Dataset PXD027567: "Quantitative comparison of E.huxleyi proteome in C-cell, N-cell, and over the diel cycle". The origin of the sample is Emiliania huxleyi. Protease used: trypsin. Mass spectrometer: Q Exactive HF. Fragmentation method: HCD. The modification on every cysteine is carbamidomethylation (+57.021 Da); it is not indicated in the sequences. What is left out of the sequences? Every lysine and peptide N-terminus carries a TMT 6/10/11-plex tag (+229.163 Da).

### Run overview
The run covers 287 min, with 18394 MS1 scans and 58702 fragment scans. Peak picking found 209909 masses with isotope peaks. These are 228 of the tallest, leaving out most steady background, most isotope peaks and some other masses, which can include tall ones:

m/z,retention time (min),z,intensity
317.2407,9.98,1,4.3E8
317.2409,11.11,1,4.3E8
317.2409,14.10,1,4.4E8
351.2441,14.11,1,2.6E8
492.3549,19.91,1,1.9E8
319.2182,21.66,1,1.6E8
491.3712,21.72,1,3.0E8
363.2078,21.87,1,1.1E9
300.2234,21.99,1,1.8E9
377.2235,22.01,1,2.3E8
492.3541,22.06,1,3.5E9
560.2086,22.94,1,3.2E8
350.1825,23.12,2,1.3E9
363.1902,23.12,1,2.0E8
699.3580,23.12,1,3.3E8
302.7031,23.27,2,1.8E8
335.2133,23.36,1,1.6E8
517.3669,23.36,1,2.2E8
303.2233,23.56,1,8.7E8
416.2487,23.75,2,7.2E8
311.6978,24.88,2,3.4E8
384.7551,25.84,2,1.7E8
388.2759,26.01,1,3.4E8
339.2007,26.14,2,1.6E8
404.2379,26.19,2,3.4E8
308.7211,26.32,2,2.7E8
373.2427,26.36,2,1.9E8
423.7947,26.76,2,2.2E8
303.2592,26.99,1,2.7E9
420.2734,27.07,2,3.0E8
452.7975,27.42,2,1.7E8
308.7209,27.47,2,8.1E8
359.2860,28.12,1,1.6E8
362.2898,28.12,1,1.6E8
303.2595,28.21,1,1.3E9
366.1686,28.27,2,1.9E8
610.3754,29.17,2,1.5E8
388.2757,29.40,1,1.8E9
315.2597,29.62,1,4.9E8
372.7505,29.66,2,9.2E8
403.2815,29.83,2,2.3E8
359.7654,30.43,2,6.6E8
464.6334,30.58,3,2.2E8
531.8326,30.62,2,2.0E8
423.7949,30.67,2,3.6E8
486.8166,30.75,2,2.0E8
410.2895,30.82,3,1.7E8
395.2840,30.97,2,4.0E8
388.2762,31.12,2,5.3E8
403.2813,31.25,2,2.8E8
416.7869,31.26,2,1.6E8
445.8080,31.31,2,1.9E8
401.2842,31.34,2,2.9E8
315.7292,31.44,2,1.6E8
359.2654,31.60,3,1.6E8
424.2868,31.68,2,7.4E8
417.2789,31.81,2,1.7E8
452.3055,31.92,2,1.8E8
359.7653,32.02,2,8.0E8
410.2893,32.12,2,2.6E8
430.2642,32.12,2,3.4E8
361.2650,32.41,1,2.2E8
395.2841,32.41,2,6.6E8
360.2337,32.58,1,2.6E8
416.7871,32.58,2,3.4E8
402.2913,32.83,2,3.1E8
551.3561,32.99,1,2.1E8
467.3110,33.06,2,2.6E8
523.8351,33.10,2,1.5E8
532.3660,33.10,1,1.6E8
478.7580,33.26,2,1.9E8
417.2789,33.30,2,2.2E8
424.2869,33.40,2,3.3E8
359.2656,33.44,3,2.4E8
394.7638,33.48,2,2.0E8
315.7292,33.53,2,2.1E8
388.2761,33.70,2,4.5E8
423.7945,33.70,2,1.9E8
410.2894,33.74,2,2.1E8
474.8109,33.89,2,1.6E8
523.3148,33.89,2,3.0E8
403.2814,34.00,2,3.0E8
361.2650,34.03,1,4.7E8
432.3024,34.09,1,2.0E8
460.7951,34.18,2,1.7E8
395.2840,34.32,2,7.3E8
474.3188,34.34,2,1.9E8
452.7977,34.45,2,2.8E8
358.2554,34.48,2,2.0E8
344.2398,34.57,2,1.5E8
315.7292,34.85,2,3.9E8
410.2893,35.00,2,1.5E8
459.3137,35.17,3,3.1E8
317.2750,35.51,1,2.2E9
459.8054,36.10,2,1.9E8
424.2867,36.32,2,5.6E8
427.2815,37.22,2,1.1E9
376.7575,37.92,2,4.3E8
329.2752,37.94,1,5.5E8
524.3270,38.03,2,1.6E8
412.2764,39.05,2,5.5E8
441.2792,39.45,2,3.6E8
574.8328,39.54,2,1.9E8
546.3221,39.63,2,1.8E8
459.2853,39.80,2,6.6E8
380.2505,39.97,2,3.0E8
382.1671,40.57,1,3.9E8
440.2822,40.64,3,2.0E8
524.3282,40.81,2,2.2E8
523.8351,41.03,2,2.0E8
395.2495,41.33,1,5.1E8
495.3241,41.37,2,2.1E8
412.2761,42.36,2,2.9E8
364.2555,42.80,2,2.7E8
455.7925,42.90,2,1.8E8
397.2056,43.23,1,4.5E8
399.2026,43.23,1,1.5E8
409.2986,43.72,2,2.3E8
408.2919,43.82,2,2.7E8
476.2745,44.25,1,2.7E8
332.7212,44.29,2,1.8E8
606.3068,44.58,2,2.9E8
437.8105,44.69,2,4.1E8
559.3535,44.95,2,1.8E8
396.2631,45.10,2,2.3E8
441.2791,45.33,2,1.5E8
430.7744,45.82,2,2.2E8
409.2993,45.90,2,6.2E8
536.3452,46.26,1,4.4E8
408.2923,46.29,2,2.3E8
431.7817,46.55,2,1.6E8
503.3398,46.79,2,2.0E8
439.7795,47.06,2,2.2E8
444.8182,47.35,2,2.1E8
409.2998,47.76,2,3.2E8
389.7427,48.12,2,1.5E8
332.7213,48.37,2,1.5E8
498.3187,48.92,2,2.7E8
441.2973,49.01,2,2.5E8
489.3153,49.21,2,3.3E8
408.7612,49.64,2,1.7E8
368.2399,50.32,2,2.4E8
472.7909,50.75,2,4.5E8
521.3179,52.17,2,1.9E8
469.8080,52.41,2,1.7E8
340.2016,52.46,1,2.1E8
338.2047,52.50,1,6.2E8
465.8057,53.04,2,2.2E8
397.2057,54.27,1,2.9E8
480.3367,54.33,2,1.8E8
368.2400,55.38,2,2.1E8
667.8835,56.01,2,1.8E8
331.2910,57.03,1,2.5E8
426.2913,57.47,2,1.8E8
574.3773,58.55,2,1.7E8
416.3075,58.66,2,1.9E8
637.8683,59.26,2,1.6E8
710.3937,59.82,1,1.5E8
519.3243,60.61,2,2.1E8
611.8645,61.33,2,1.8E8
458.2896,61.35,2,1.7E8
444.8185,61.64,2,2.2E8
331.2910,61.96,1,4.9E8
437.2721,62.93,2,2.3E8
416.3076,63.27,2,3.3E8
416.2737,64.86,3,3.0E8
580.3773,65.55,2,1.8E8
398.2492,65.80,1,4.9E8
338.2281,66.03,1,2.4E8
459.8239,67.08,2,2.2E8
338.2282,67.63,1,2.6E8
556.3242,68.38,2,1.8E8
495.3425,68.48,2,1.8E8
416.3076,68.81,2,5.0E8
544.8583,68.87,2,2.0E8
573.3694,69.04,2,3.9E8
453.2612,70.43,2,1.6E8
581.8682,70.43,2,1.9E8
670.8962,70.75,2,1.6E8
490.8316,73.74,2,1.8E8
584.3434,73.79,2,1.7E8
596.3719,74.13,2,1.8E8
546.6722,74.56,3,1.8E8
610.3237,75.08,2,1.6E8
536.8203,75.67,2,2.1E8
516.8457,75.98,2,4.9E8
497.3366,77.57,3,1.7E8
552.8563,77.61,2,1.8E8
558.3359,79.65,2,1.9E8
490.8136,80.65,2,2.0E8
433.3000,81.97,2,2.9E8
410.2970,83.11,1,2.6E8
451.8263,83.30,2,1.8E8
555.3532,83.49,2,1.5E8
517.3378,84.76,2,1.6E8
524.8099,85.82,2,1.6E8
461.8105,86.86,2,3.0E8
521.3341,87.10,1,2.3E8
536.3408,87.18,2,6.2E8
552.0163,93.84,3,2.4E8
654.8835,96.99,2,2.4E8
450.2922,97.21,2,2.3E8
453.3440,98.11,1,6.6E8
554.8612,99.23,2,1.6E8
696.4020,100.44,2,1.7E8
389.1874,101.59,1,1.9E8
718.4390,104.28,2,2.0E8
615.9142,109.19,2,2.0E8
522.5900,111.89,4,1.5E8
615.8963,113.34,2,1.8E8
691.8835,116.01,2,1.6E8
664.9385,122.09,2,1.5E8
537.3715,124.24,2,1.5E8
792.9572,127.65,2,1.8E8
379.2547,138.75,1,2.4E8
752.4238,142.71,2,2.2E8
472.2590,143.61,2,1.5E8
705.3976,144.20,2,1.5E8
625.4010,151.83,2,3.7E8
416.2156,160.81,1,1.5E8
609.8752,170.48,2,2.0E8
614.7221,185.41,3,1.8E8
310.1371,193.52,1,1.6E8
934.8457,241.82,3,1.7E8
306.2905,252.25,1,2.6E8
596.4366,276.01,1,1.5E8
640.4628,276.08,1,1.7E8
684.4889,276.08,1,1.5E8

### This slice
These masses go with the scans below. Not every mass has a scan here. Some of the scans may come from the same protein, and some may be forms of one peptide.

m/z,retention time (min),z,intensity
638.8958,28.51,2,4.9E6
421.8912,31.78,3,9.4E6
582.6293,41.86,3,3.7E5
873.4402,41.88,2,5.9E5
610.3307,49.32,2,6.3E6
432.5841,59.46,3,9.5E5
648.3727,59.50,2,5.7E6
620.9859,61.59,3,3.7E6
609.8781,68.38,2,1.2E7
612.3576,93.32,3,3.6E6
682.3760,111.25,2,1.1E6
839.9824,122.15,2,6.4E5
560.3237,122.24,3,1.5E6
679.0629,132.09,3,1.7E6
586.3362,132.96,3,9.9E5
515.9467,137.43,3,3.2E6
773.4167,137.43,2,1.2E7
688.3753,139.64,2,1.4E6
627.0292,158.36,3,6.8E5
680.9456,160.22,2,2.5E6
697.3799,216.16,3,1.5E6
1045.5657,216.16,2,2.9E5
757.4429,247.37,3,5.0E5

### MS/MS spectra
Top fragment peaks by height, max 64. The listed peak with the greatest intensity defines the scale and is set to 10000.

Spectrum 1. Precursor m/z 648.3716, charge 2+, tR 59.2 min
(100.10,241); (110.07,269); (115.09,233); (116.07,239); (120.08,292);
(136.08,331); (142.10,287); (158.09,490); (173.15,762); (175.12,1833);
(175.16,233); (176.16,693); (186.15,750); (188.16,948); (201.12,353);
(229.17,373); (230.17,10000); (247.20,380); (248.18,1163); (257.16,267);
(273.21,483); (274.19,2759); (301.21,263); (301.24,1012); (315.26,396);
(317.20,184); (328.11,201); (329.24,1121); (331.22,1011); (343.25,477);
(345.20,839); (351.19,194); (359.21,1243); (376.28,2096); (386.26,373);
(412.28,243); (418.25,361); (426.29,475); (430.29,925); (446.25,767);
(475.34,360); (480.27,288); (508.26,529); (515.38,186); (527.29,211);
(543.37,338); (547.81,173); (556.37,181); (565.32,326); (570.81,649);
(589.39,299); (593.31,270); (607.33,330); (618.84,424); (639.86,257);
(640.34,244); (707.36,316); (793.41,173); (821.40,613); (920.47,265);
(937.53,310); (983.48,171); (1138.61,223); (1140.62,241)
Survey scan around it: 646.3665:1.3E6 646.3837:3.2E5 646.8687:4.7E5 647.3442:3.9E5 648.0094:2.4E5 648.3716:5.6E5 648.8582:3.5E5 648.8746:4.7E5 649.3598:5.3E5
Peak annotations: {"376.28": "y1", "475.34": "y2", "589.39": "y3", "937.53": "y6", "359.21": "b1", "446.25": "b2", "593.31": "b3", "707.36": "b4", "821.40": "b5", "920.47": "b6", "331.22": "a1", "418.25": "a2", "565.32": "a3", "793.41": "a5", "639.86": "precursor-NH3^2", "120.08": "imm. F", "230.17": "whole tag"}
Best candidate: ESFNNVK
Confidence in the match: 99%
Source protein: Ras-related protein (Rab1b-1, R1C7V8)

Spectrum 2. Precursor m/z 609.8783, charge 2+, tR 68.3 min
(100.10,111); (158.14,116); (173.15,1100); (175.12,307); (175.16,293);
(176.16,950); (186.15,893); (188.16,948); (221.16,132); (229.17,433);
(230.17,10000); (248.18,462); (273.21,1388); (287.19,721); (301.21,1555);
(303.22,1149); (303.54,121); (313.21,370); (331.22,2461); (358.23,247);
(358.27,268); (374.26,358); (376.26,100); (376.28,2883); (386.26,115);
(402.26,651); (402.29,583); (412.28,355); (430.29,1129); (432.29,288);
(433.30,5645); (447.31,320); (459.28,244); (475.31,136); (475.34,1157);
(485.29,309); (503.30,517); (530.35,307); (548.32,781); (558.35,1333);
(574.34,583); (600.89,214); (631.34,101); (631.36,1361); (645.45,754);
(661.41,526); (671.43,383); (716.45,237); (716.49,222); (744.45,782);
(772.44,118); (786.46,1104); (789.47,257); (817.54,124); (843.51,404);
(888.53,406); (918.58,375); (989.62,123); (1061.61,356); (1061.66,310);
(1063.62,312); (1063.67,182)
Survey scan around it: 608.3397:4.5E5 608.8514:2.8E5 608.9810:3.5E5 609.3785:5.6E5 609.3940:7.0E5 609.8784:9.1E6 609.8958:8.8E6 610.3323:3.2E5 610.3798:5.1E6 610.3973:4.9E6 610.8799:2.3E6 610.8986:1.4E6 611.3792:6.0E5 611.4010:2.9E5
Peak annotations: {"376.28": "y1", "433.30": "y2", "548.32": "y3", "661.41": "y4", "789.47": "y5", "888.53": "y6", "331.22": "b1", "430.29": "b2", "558.35": "b3", "671.43": "b4", "786.46": "b5", "358.27": "y1-H2O", "772.44": "y5-NH3", "412.28": "b2-H2O", "303.22": "a1", "402.29": "a2", "530.35": "a3", "230.17": "whole tag"}
Best candidate: TVQLDGK
Confidence in the match: 99%
Source protein: Ras-related protein (Rab1b-1, R1C7V8)
Apparently also in the isolation window: ATTAGLVK, 2+, precursor 609.90. Ions: b2 402.26, y2 475.34, b3 503.30, b4 574.34, b5 631.36, y4 645.45, y5 716.49, b6 744.45, y6 817.54, b7 843.51, y7 918.58

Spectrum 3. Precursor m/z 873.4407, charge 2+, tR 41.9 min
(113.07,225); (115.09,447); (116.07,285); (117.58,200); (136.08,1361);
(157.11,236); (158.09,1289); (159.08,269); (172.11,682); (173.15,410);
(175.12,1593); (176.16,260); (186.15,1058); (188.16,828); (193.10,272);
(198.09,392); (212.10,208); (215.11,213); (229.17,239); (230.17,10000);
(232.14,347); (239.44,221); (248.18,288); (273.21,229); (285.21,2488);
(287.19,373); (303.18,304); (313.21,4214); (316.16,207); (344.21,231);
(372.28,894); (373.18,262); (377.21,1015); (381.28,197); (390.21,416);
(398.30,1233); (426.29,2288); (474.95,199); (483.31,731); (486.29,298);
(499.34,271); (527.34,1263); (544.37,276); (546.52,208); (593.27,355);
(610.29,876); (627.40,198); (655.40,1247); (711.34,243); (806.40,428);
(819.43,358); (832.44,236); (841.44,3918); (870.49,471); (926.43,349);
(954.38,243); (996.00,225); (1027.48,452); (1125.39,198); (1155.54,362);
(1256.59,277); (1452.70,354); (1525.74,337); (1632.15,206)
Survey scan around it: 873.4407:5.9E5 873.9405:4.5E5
Peak annotations: {"175.12": "y1", "232.14": "y2", "390.21": "y4", "610.29": "y6", "711.34": "y7", "926.43": "y9", "1027.48": "y10", "1155.54": "y11", "1256.59": "y12", "377.21": "b1", "157.11": "y1-H2O", "158.09": "y1-NH3", "215.11": "y2-NH3", "316.16": "y3-NH3", "373.18": "y4-NH3", "593.27": "y6-NH3", "426.29": "b2-CH4SO", "527.34": "b3-CH4SO", "655.40": "b4-CH4SO", "870.49": "b6-CH4SO", "841.44": "precursor-CH4SO^2", "136.08": "imm. Y", "230.17": "whole tag"}
Best candidate: M[+15.9949]LTQTNTTGYGTGR
Confidence in the match: 99%
Source protein: Ras-related protein (Rab1b-1, R1C7V8)

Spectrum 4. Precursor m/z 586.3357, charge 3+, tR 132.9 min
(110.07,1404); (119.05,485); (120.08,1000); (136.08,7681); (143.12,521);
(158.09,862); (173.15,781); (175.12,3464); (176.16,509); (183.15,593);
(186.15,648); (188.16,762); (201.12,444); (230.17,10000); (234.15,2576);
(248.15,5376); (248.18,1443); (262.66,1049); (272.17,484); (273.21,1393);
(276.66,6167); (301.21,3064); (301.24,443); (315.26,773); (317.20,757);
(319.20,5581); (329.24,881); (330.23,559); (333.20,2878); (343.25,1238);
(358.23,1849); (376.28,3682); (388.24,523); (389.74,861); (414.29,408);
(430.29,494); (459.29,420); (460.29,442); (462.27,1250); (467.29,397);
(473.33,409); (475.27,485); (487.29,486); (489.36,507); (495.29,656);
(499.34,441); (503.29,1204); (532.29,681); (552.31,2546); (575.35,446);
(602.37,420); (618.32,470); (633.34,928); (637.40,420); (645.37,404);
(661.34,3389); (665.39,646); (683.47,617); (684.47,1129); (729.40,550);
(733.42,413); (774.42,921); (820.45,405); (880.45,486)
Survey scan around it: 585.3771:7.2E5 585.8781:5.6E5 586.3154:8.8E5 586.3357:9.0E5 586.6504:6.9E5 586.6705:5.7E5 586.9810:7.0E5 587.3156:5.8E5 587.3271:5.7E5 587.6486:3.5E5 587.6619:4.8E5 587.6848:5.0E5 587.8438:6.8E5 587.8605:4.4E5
Peak annotations: {"175.12": "y1", "503.29": "y4", "618.32": "y5", "880.45": "y7", "358.23": "b2", "495.29": "b3", "248.15": "b3^2", "552.31": "b4", "276.66": "b4^2", "665.39": "b5", "333.20": "b5^2", "389.74": "b6^2", "158.09": "y1-NH3", "330.23": "a2", "467.29": "a3", "637.40": "a5", "110.07": "imm. H", "136.08": "imm. Y", "230.17": "whole tag"}
Best candidate: GAHGIIVVYDITNR
Confidence in the match: 98%
Source protein: Ras-related protein (Rab1b-1, R1C7V8)

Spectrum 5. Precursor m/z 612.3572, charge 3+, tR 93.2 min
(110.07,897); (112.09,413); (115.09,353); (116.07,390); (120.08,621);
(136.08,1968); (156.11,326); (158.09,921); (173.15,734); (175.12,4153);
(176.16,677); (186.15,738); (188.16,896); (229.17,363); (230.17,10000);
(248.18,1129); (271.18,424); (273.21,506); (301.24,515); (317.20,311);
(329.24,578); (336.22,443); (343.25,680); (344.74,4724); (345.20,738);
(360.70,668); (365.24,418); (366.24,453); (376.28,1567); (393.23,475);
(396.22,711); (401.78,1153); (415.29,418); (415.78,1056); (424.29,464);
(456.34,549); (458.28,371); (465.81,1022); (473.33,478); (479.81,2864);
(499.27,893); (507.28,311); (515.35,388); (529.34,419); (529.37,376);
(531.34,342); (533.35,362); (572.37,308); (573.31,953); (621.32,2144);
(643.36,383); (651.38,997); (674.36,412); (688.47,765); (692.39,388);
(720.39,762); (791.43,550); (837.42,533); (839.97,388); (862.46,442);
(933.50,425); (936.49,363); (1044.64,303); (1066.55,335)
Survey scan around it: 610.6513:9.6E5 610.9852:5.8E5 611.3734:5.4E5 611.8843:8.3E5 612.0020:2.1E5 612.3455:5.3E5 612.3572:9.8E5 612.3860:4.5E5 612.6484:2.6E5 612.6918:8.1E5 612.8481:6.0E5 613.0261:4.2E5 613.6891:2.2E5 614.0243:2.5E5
Peak annotations: {"175.12": "y1", "688.47": "y4", "344.74": "y4^2", "1044.64": "y8", "393.23": "b1", "507.28": "b3", "621.32": "b4", "720.39": "b5", "791.43": "b6", "862.46": "b7", "933.50": "b8", "158.09": "y1-NH3", "515.35": "y2-NH3", "572.37": "y3-NH3", "336.22": "y4-NH3^2", "365.24": "a1", "692.39": "a5", "112.09": "imm. R-NH3", "136.08": "imm. Y", "230.17": "whole tag"}
Best candidate: YGGNVAAAVDVGKR
Confidence in the match: 99%
Source protein: Large ribosomal subunit protein uL18c (EMIHUDRAFT_434457, R1D3R4)

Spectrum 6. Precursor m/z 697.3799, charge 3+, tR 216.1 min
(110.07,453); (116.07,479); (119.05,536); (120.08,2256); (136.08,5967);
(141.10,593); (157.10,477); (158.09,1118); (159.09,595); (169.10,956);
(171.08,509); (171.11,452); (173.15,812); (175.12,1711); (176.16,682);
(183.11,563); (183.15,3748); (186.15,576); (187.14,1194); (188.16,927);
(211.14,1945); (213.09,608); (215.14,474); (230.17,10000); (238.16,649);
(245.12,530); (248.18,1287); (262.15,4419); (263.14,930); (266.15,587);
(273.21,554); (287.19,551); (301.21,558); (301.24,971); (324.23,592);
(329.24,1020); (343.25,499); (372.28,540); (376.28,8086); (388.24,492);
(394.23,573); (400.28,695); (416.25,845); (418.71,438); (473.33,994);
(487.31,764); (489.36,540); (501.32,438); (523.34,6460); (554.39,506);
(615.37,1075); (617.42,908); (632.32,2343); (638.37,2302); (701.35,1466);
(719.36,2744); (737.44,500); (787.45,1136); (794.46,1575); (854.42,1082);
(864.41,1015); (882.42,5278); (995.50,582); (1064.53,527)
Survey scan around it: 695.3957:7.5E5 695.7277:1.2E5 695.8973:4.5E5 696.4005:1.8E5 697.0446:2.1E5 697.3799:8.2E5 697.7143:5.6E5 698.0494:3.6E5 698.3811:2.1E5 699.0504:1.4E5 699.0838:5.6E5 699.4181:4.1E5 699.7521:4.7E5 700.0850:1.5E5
Peak annotations: {"376.28": "y1", "523.34": "y2", "638.37": "y3", "737.44": "y4", "794.46": "y5", "416.25": "b1", "632.32": "b3", "719.36": "b4", "882.42": "b5", "995.50": "b6", "701.35": "b4-H2O", "864.41": "b5-H2O", "1064.53": "b7-H2O", "854.42": "a5", "157.10": "internal GV", "171.11": "internal IG", "187.14": "internal TI-CO", "215.14": "internal TI", "120.08": "imm. F", "136.08": "imm. Y", "159.09": "imm. W", "230.17": "whole tag"}
Best candidate: WTDSYISTIGVDFK
Confidence in the match: 99%
Source protein: Ras-related protein (Rab1b-1, R1C7V8)

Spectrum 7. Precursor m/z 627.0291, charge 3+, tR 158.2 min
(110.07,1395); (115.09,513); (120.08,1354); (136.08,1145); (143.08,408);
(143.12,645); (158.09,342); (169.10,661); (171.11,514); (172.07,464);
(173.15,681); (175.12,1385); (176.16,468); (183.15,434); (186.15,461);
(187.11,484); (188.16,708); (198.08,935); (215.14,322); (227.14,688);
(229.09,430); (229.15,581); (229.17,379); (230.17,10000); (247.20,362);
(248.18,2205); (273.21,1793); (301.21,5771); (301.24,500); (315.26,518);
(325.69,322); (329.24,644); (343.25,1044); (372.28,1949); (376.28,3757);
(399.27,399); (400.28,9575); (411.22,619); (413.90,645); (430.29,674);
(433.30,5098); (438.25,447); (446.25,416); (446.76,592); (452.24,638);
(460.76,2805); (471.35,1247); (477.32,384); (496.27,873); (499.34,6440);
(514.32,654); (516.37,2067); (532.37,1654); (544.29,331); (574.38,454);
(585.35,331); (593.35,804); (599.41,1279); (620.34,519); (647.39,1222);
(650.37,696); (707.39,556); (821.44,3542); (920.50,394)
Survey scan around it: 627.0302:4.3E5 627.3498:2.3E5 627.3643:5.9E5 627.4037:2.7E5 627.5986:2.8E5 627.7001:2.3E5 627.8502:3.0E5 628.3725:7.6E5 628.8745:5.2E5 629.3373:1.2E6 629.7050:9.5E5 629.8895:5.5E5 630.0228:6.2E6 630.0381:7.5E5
Peak annotations: {"376.28": "y1", "433.30": "y2", "532.37": "y3", "647.39": "y4", "343.25": "b1", "430.29": "b2", "593.35": "b3", "650.37": "b4", "707.39": "b5", "821.44": "b6", "920.50": "b7", "315.26": "a1", "229.09": "internal GGN", "136.08": "imm. Y", "230.17": "whole tag"}
Best candidate: LSYGGNVAAAVDVGK
Confidence in the match: 99%
Source protein: Large ribosomal subunit protein uL18c (EMIHUDRAFT_434457, R1D3R4)

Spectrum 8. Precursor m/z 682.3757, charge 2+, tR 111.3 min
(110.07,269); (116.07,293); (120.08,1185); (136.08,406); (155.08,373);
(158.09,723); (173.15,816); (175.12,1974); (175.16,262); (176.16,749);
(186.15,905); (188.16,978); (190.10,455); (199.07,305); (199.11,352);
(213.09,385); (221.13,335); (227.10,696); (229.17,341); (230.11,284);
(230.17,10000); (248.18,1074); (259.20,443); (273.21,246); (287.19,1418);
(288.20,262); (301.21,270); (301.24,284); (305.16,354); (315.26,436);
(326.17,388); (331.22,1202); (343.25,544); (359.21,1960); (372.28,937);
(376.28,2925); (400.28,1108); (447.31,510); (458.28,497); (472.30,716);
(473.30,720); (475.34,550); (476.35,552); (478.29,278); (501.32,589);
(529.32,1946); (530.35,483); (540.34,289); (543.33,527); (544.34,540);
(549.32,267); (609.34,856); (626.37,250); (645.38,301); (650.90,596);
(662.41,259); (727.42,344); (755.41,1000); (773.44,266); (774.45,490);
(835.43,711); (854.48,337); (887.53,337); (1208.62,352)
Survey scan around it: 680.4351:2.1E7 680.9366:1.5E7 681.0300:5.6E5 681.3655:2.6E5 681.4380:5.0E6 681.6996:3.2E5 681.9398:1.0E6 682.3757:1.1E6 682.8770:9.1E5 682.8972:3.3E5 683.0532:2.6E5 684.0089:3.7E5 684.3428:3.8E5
Peak annotations: {"175.12": "y1", "609.34": "y5", "835.43": "y7", "287.19": "b1", "400.28": "b2", "529.32": "b3", "626.37": "b4", "755.41": "b5", "854.48": "b6", "158.09": "y1-NH3", "305.16": "y2-NH3", "259.20": "a1", "372.28": "a2", "501.32": "a3", "727.42": "a5", "326.17": "internal PEV", "120.08": "imm. F", "230.17": "whole tag"}
Best candidate: GLEPEVSTFR
Confidence in the match: 99%
Source protein: Pentacotripeptide-repeat region of PRORP domain-containing protein (EHUX00137_LOCUS16217, A0A7S3S8L1)

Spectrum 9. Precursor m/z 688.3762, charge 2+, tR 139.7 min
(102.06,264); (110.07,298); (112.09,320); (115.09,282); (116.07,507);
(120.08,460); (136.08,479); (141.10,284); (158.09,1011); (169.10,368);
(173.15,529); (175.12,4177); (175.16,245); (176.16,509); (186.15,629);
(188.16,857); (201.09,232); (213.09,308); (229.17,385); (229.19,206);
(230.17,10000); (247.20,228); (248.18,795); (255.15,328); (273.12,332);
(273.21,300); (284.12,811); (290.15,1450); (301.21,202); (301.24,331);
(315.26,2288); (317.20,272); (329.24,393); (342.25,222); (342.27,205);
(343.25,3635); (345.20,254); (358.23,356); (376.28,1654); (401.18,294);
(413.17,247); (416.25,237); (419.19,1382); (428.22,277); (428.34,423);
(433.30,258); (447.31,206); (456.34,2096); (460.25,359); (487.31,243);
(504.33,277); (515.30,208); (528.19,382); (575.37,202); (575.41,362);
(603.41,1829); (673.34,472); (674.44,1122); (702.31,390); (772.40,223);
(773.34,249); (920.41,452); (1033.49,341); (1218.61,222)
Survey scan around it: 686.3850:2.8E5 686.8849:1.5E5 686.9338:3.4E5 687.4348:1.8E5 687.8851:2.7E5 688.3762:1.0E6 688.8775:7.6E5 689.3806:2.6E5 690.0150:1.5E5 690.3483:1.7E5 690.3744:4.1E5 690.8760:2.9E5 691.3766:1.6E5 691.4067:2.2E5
Peak annotations: {"175.12": "y1", "290.15": "y2", "419.19": "y3", "702.31": "y6", "773.34": "y7", "920.41": "y8", "1033.49": "y9", "343.25": "b1", "456.34": "b2", "603.41": "b3", "674.44": "b4", "158.09": "y1-NH3", "273.12": "y2-NH3", "401.18": "y3-H2O", "315.26": "a1", "428.34": "a2", "575.41": "a3", "141.10": "internal AP-CO", "169.10": "internal AP", "284.12": "internal PAD", "413.17": "internal PADE", "528.19": "internal PADED", "102.06": "imm. E", "112.09": "imm. R-NH3", "120.08": "imm. F", "230.17": "whole tag"}
Best candidate: LIFAPADEDR
Confidence in the match: 99%
Source protein: CobW/HypB/UreG nucleotide-binding domain-containing protein (EHUX00137_LOCUS23514, A0A7S3SMN6)

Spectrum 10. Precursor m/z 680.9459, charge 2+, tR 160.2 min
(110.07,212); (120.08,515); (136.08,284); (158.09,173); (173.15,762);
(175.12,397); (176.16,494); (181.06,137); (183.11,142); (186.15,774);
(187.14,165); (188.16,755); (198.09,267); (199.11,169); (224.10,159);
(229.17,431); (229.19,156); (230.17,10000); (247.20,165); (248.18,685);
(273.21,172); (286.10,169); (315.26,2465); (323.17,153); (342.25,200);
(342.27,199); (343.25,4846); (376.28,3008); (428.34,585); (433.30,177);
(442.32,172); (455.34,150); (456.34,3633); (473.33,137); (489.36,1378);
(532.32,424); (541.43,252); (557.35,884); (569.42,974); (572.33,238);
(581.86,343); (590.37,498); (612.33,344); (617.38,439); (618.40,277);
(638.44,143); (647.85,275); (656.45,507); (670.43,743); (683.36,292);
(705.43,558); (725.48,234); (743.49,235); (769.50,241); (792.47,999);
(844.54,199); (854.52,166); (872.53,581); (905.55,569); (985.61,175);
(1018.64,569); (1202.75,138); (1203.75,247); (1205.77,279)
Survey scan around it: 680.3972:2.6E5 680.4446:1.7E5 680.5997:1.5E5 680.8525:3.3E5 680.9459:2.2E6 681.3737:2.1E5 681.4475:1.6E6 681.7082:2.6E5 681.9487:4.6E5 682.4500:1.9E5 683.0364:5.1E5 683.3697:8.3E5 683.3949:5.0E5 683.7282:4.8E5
Peak annotations: {"376.28": "y1", "489.36": "y2", "618.40": "y3", "705.43": "y4", "792.47": "y5", "905.55": "y6", "1018.64": "y7", "343.25": "b1", "456.34": "b2", "569.42": "b3", "656.45": "b4", "743.49": "b5", "872.53": "b6", "985.61": "b7", "638.44": "b4-H2O", "725.48": "b5-H2O", "854.52": "b6-H2O", "315.26": "a1", "428.34": "a2", "541.43": "a3", "844.54": "a6", "230.17": "whole tag"}
Best candidate: LLISSEIK
Confidence in the match: 99%
Source protein: Ras-related protein (Rab1b-1, R1C7V8)

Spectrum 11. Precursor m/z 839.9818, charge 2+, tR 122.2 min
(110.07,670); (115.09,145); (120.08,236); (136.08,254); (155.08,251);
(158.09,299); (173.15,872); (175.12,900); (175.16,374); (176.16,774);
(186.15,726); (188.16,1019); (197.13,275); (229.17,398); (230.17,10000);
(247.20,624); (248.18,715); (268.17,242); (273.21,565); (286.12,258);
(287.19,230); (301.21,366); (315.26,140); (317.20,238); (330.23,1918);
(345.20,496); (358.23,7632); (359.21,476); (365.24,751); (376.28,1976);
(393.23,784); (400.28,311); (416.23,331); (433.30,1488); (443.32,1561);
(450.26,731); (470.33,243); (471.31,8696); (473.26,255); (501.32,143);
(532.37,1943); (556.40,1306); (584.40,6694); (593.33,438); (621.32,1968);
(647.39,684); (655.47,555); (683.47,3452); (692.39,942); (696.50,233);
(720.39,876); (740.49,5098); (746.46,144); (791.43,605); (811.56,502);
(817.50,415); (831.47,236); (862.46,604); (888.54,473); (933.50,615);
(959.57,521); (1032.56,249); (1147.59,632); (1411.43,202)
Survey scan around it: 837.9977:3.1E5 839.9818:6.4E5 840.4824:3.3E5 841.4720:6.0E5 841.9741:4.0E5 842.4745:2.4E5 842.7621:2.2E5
Compared with scan 5, this peptide measures about 156.10 Da lighter. Shared peaks include that scan's b1, b4, b5, b6, b7 and b8. Moved by the same mass: scan 5's y4 to 532.37 (y3 here), y8 to 888.54 (y7 here).
Peak annotations: {"376.28": "y1", "433.30": "y2", "532.37": "y3", "647.39": "y4", "746.46": "y5", "817.50": "y6", "888.54": "y7", "959.57": "y8", "393.23": "b1", "450.26": "b2", "621.32": "b4", "720.39": "b5", "791.43": "b6", "862.46": "b7", "933.50": "b8", "1032.56": "b9", "1147.59": "b10", "365.24": "a1", "593.33": "a4", "692.39": "a5", "831.47": "precursor-NH3^2", "136.08": "imm. Y", "230.17": "whole tag"}
Best candidate: YGGNVAAAVDVGK
Confidence in the match: 99%
Source protein: Large ribosomal subunit protein uL18c (EMIHUDRAFT_434457, R1D3R4)

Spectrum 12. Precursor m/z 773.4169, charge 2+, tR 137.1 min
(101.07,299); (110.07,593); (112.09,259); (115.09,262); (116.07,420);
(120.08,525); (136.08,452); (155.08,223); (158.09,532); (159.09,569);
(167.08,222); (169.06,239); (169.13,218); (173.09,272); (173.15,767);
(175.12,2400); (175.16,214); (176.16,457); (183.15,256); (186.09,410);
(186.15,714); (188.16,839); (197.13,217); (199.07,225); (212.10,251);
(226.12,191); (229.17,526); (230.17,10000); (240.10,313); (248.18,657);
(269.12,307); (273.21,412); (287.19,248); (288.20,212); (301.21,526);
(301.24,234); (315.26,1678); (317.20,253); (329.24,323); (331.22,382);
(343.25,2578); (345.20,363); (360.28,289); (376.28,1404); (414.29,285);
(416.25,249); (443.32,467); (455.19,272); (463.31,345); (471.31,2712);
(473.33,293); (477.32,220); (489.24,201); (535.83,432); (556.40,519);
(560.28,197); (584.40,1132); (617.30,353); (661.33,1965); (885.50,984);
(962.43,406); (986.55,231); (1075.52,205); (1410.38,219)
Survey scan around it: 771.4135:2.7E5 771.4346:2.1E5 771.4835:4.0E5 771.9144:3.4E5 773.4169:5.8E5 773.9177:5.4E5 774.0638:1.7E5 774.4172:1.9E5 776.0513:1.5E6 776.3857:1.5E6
Peak annotations: {"175.12": "y1", "489.24": "y4", "560.28": "y5", "661.33": "y6", "962.43": "y8", "1075.52": "y9", "343.25": "b1", "471.31": "b2", "584.40": "b3", "885.50": "b5", "986.55": "b6", "158.09": "y1-NH3", "315.26": "a1", "443.32": "a2", "556.40": "a3", "101.07": "imm. Q", "112.09": "imm. R-NH3", "159.09": "imm. W", "230.17": "whole tag"}
Best candidate: LQIWDTAGQER
Confidence in the match: 98%
Source protein: Ras-related protein (Rab1b-1, R1C7V8)

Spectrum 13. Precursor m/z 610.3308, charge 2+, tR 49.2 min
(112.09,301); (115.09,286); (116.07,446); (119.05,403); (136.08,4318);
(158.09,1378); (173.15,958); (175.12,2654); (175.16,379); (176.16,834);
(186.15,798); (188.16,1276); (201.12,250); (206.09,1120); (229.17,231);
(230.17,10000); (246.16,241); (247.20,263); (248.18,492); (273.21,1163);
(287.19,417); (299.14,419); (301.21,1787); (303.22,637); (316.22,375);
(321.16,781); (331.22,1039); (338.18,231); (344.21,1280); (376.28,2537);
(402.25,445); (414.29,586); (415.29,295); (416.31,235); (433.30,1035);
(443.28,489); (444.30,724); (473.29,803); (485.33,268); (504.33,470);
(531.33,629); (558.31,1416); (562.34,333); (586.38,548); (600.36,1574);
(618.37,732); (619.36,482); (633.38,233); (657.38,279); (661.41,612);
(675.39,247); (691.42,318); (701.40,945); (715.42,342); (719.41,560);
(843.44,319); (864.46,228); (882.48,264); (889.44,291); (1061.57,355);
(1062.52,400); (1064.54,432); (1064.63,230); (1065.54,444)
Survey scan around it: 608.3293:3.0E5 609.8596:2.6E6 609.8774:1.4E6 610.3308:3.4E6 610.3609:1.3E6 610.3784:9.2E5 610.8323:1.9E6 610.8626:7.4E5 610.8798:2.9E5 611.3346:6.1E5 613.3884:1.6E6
Peak annotations: {"175.12": "y1", "338.18": "y2", "889.44": "y7", "331.22": "b1", "444.30": "b2", "531.33": "b3", "618.37": "b4", "719.41": "b5", "882.48": "b6", "158.09": "y1-NH3", "321.16": "y2-NH3", "600.36": "b4-H2O", "701.40": "b5-H2O", "864.46": "b6-H2O", "303.22": "a1", "416.31": "a2", "691.42": "a5", "112.09": "imm. R-NH3", "136.08": "imm. Y", "230.17": "whole tag"}
Best candidate: TISSTYYR
Confidence in the match: 99%
Source protein: Ras-related protein (Rab1b-1, R1C7V8)

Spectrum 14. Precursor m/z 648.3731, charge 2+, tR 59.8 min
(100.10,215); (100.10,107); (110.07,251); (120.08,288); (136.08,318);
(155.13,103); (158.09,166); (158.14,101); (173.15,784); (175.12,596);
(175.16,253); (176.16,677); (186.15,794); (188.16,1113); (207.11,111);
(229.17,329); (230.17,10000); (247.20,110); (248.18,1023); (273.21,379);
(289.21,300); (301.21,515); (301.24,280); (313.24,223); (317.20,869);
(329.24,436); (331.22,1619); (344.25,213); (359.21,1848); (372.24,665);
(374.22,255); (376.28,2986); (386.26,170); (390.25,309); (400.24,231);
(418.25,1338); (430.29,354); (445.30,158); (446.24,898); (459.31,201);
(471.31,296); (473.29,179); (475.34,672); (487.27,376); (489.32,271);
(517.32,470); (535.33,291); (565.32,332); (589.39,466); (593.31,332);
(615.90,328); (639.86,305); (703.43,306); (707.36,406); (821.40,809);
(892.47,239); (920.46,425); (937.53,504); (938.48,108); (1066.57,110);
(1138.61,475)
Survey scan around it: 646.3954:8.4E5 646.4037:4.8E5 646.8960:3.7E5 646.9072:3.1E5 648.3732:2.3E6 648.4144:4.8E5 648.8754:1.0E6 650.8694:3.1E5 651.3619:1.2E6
The same precursor as scan 1. Shared peaks include scan 1's b3, b4, b5, b6, y1, y2, y3 and y6.
Peak annotations: {"376.28": "y1", "475.34": "y2", "589.39": "y3", "703.43": "y4", "937.53": "y6", "359.21": "b1", "446.24": "b2", "593.31": "b3", "707.36": "b4", "821.40": "b5", "920.46": "b6", "331.22": "a1", "418.25": "a2", "565.32": "a3", "892.47": "a6", "639.86": "precursor-NH3^2", "120.08": "imm. F", "230.17": "whole tag"}
Best candidate: ESFNNVK
Confidence in the match: 99%
Source protein: Ras-related protein (Rab1b-1, R1C7V8)

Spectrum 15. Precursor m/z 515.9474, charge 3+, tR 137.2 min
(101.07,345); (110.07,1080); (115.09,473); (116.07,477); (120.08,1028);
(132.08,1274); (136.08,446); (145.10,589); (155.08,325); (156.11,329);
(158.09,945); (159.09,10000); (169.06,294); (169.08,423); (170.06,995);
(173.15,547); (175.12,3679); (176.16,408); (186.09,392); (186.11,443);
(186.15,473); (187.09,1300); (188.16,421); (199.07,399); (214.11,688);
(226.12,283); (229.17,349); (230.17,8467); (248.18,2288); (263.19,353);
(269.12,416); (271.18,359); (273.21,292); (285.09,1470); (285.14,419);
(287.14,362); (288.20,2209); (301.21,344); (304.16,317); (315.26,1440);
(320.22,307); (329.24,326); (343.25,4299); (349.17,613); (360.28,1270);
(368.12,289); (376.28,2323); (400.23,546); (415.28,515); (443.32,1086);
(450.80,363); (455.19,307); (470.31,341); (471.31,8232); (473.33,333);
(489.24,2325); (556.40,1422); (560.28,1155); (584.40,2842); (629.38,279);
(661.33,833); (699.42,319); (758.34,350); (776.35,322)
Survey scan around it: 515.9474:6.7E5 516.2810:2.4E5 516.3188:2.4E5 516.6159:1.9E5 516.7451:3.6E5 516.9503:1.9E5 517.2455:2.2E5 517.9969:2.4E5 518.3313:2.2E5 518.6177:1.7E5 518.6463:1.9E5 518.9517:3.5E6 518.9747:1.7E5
The same neutral mass as scan 12, at another charge and at about the same time. Recurring here: scan 12's b1, b2, b3, y1, y4, y5 and y6.
Peak annotations: {"175.12": "y1", "304.16": "y2", "489.24": "y4", "560.28": "y5", "661.33": "y6", "776.35": "y7", "343.25": "b1", "471.31": "b2", "584.40": "b3", "158.09": "y1-NH3", "287.14": "y2-NH3", "758.34": "y7-H2O", "315.26": "a1", "443.32": "a2", "556.40": "a3", "186.09": "internal GQ", "101.07": "imm. Q", "159.09": "imm. W", "230.17": "whole tag"}
Best candidate: LQIWDTAGQER
Confidence in the match: 98%
Source protein: Ras-related protein (Rab1b-1, R1C7V8)

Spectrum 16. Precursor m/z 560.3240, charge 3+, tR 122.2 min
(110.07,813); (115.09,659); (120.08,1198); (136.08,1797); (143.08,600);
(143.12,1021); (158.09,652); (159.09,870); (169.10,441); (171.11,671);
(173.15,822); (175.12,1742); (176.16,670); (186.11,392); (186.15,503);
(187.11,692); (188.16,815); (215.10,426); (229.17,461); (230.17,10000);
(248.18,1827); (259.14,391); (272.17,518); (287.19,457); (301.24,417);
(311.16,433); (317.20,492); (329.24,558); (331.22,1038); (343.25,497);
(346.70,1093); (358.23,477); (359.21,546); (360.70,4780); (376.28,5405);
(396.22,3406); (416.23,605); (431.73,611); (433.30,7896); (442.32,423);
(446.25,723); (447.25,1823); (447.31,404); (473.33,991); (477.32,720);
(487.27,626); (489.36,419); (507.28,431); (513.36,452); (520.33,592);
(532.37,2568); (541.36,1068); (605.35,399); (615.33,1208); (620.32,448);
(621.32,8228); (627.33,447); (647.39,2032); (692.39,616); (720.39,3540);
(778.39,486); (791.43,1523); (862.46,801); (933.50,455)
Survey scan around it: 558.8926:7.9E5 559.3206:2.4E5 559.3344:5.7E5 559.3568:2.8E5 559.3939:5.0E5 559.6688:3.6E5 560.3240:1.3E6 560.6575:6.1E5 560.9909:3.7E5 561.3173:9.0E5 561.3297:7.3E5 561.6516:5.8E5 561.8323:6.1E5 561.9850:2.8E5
The same neutral mass as scan 11, at another charge and at about the same time. Shared peaks include that scan's b5, b6, b7, b8, y1, y2, y3 and y4.
Peak annotations: {"376.28": "y1", "433.30": "y2", "532.37": "y3", "647.39": "y4", "507.28": "b3", "621.32": "b4", "720.39": "b5", "791.43": "b6", "862.46": "b7", "933.50": "b8", "692.39": "a5", "136.08": "imm. Y", "230.17": "whole tag"}
Best candidate: YGGNVAAAVDVGK
Confidence in the match: 99%
Source protein: Large ribosomal subunit protein uL18c (EMIHUDRAFT_434457, R1D3R4)

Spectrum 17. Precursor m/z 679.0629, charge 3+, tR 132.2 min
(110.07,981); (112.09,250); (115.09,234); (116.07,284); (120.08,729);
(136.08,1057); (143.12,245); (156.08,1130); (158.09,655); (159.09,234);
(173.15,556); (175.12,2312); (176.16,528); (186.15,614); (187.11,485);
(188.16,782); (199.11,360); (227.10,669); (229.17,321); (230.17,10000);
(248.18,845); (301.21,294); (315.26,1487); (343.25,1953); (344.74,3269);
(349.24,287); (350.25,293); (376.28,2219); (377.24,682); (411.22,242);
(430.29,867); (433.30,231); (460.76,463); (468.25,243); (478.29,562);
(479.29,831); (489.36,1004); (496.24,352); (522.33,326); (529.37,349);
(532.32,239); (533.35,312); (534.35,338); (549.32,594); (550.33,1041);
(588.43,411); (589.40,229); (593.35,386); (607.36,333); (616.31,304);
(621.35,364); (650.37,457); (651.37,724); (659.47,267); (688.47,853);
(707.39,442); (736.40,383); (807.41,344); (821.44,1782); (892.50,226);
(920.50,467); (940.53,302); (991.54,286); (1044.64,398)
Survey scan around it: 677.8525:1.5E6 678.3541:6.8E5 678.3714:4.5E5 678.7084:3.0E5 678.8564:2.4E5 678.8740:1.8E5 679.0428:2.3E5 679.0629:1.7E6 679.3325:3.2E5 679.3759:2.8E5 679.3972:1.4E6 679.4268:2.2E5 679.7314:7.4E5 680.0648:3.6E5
Against scan 7, this peptide measures about 156.10 Da heavier. Recurring here: scan 7's b1, b2, b3, b4, b5, b6 and b7. Moved by the same mass: scan 7's y2 to 589.40 (y3 here), y3 to 688.47 (y4 here).
Peak annotations: {"175.12": "y1", "589.40": "y3", "688.47": "y4", "344.74": "y4^2", "1044.64": "y8", "343.25": "b1", "430.29": "b2", "593.35": "b3", "650.37": "b4", "707.39": "b5", "821.44": "b6", "920.50": "b7", "991.54": "b8", "158.09": "y1-NH3", "315.26": "a1", "892.50": "a7", "112.09": "imm. R-NH3", "136.08": "imm. Y", "230.17": "whole tag"}
Best candidate: LSYGGNVAAAVDVGKR
Confidence in the match: 99%
Source protein: Large ribosomal subunit protein uL18c (EMIHUDRAFT_434457, R1D3R4)

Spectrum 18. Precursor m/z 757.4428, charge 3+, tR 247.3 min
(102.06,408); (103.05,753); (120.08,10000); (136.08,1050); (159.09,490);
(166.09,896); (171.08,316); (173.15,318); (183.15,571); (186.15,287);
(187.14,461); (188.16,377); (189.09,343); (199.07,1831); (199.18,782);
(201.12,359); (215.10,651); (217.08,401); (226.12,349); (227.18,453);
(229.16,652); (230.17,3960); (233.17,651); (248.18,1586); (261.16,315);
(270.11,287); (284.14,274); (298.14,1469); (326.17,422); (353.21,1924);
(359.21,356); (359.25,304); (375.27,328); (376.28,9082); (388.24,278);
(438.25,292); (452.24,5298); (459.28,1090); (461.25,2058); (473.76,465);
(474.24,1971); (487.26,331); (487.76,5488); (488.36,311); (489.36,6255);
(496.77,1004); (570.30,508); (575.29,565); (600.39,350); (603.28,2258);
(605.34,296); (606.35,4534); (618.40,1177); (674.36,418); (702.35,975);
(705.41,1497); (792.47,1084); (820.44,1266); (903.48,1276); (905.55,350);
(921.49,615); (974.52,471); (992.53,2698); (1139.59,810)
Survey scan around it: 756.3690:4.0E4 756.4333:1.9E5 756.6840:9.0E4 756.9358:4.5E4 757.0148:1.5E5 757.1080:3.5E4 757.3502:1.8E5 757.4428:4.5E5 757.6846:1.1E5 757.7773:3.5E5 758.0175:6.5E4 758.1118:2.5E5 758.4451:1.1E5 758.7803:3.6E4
Against scan 10, this peptide measures about 909.43 Da heavier. Shared peaks include that scan's y1, y2, y3, y5 and y6.
Peak annotations: {"376.28": "y1", "489.36": "y2", "618.40": "y3", "792.47": "y5", "905.55": "y6", "388.24": "b2", "459.28": "b3", "606.35": "b4", "705.41": "b5", "820.44": "b6", "921.49": "b7", "992.53": "b8", "1139.59": "b9", "359.25": "y1-NH3", "600.39": "y3-H2O", "903.48": "b7-H2O", "974.52": "b8-H2O", "189.09": "internal DT-CO", "199.07": "internal DT-H2O", "199.18": "internal LL-CO", "201.12": "internal IS", "215.10": "internal VD", "217.08": "internal DT", "227.18": "internal LL", "233.17": "internal FL-CO", "261.16": "internal FL", "102.06": "imm. E", "120.08": "imm. F", "230.17": "whole tag"}
Best candidate: TGAFVDTAFLLISSEIK
Confidence in the match: 99%
Source protein: Ras-related protein (Rab1b-1, R1C7V8)

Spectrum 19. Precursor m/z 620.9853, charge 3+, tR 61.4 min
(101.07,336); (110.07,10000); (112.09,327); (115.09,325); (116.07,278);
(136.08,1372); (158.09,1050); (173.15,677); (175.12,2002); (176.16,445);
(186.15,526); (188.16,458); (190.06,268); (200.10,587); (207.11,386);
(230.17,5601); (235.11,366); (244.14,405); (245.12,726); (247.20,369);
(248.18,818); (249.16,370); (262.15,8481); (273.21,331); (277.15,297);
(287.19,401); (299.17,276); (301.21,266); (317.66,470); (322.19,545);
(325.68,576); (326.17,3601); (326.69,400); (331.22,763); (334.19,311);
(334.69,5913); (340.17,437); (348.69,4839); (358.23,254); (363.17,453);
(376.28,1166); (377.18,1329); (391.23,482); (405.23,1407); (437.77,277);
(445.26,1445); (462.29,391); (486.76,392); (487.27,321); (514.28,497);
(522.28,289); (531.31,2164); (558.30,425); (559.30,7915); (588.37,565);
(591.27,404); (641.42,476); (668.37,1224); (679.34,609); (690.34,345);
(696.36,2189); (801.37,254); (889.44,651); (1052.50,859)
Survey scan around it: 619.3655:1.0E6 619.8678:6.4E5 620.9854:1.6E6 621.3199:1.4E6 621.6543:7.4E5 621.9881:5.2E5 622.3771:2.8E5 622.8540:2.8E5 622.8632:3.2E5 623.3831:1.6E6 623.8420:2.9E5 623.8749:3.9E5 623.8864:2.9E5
Peak annotations: {"175.12": "y1", "262.15": "y2", "377.18": "y3", "591.27": "y5", "690.34": "y6", "889.44": "y8", "1052.50": "y9", "331.22": "b1", "445.26": "b2", "559.30": "b3", "696.36": "b4", "348.69": "b4^2", "405.23": "b5^2", "486.76": "b6^2", "522.28": "b7^2", "158.09": "y1-NH3", "244.14": "y2-H2O", "245.12": "y2-NH3", "801.37": "y7-NH3", "679.34": "b4-NH3", "340.17": "b4-NH3^2", "531.31": "a3", "668.37": "a4", "200.10": "internal AQ", "207.11": "internal YA-CO", "235.11": "internal YA", "249.16": "internal IY-CO", "277.15": "internal IY", "299.17": "internal AQV", "363.17": "internal YAQ", "101.07": "imm. Q", "110.07": "imm. H", "112.09": "imm. R-NH3", "136.08": "imm. Y", "230.17": "whole tag"}
Best candidate: TNNHIYAQVVDDSR
Confidence in the match: 99%
Source protein: Large ribosomal subunit protein uL18c (EMIHUDRAFT_434457, R1D3R4)

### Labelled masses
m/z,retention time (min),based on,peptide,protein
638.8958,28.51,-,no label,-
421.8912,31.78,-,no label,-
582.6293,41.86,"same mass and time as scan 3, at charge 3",M[+15.9949]LTQTNTTGYGTGR,Rab1b-1
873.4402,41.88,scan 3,M[+15.9949]LTQTNTTGYGTGR,Rab1b-1
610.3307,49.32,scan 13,TISSTYYR,Rab1b-1
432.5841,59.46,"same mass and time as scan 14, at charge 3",ESFNNVK,Rab1b-1
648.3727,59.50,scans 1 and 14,ESFNNVK,Rab1b-1
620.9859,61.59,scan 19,TNNHIYAQVVDDSR,Large ribosomal subunit protein uL18c (R1D3R4)
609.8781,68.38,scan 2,TVQLDGK,Rab1b-1
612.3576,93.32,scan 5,YGGNVAAAVDVGKR,Large ribosomal subunit protein uL18c (R1D3R4)
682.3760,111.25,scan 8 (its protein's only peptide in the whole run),GLEPEVSTFR,Pentacotripeptide-repeat region of PRORP domain-containing protein (A0A7S3S8L1) (rests on one peptide)
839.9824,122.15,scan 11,YGGNVAAAVDVGK,Large ribosomal subunit protein uL18c (R1D3R4)
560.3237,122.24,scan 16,YGGNVAAAVDVGK,Large ribosomal subunit protein uL18c (R1D3R4)
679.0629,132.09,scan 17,LSYGGNVAAAVDVGKR,Large ribosomal subunit protein uL18c (R1D3R4)
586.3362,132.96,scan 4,GAHGIIVVYDITNR,Rab1b-1
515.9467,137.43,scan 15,LQIWDTAGQER,Rab1b-1
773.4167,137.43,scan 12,LQIWDTAGQER,Rab1b-1
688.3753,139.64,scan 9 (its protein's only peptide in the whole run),LIFAPADEDR,CobW/HypB/UreG nucleotide-binding domain-containing protein (A0A7S3SMN6) (rests on one peptide)
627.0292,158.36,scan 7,LSYGGNVAAAVDVGK,Large ribosomal subunit protein uL18c (R1D3R4)
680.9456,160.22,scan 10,LLISSEIK,Rab1b-1
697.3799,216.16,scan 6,WTDSYISTIGVDFK,Rab1b-1
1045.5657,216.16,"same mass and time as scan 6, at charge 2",WTDSYISTIGVDFK,Rab1b-1
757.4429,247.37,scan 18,TGAFVDTAFLLISSEIK,Rab1b-1

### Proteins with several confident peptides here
- Scans 1, 2, 3, 4, 6, 10, 12, 13, 14, 15 and 18: 9 peptides of Ras-related protein (Rab1b-1, R1C7V8). These scans cover residues 33-46, 49-55, 59-69, 72-100, 157-173 and 176-189 of its 202 residues.
- Scans 5, 7, 11, 16, 17 and 19: 5 peptides of Large ribosomal subunit protein uL18c (EMIHUDRAFT_434457, R1D3R4). These scans cover residues 58-71 and 87-102 of its 142 residues.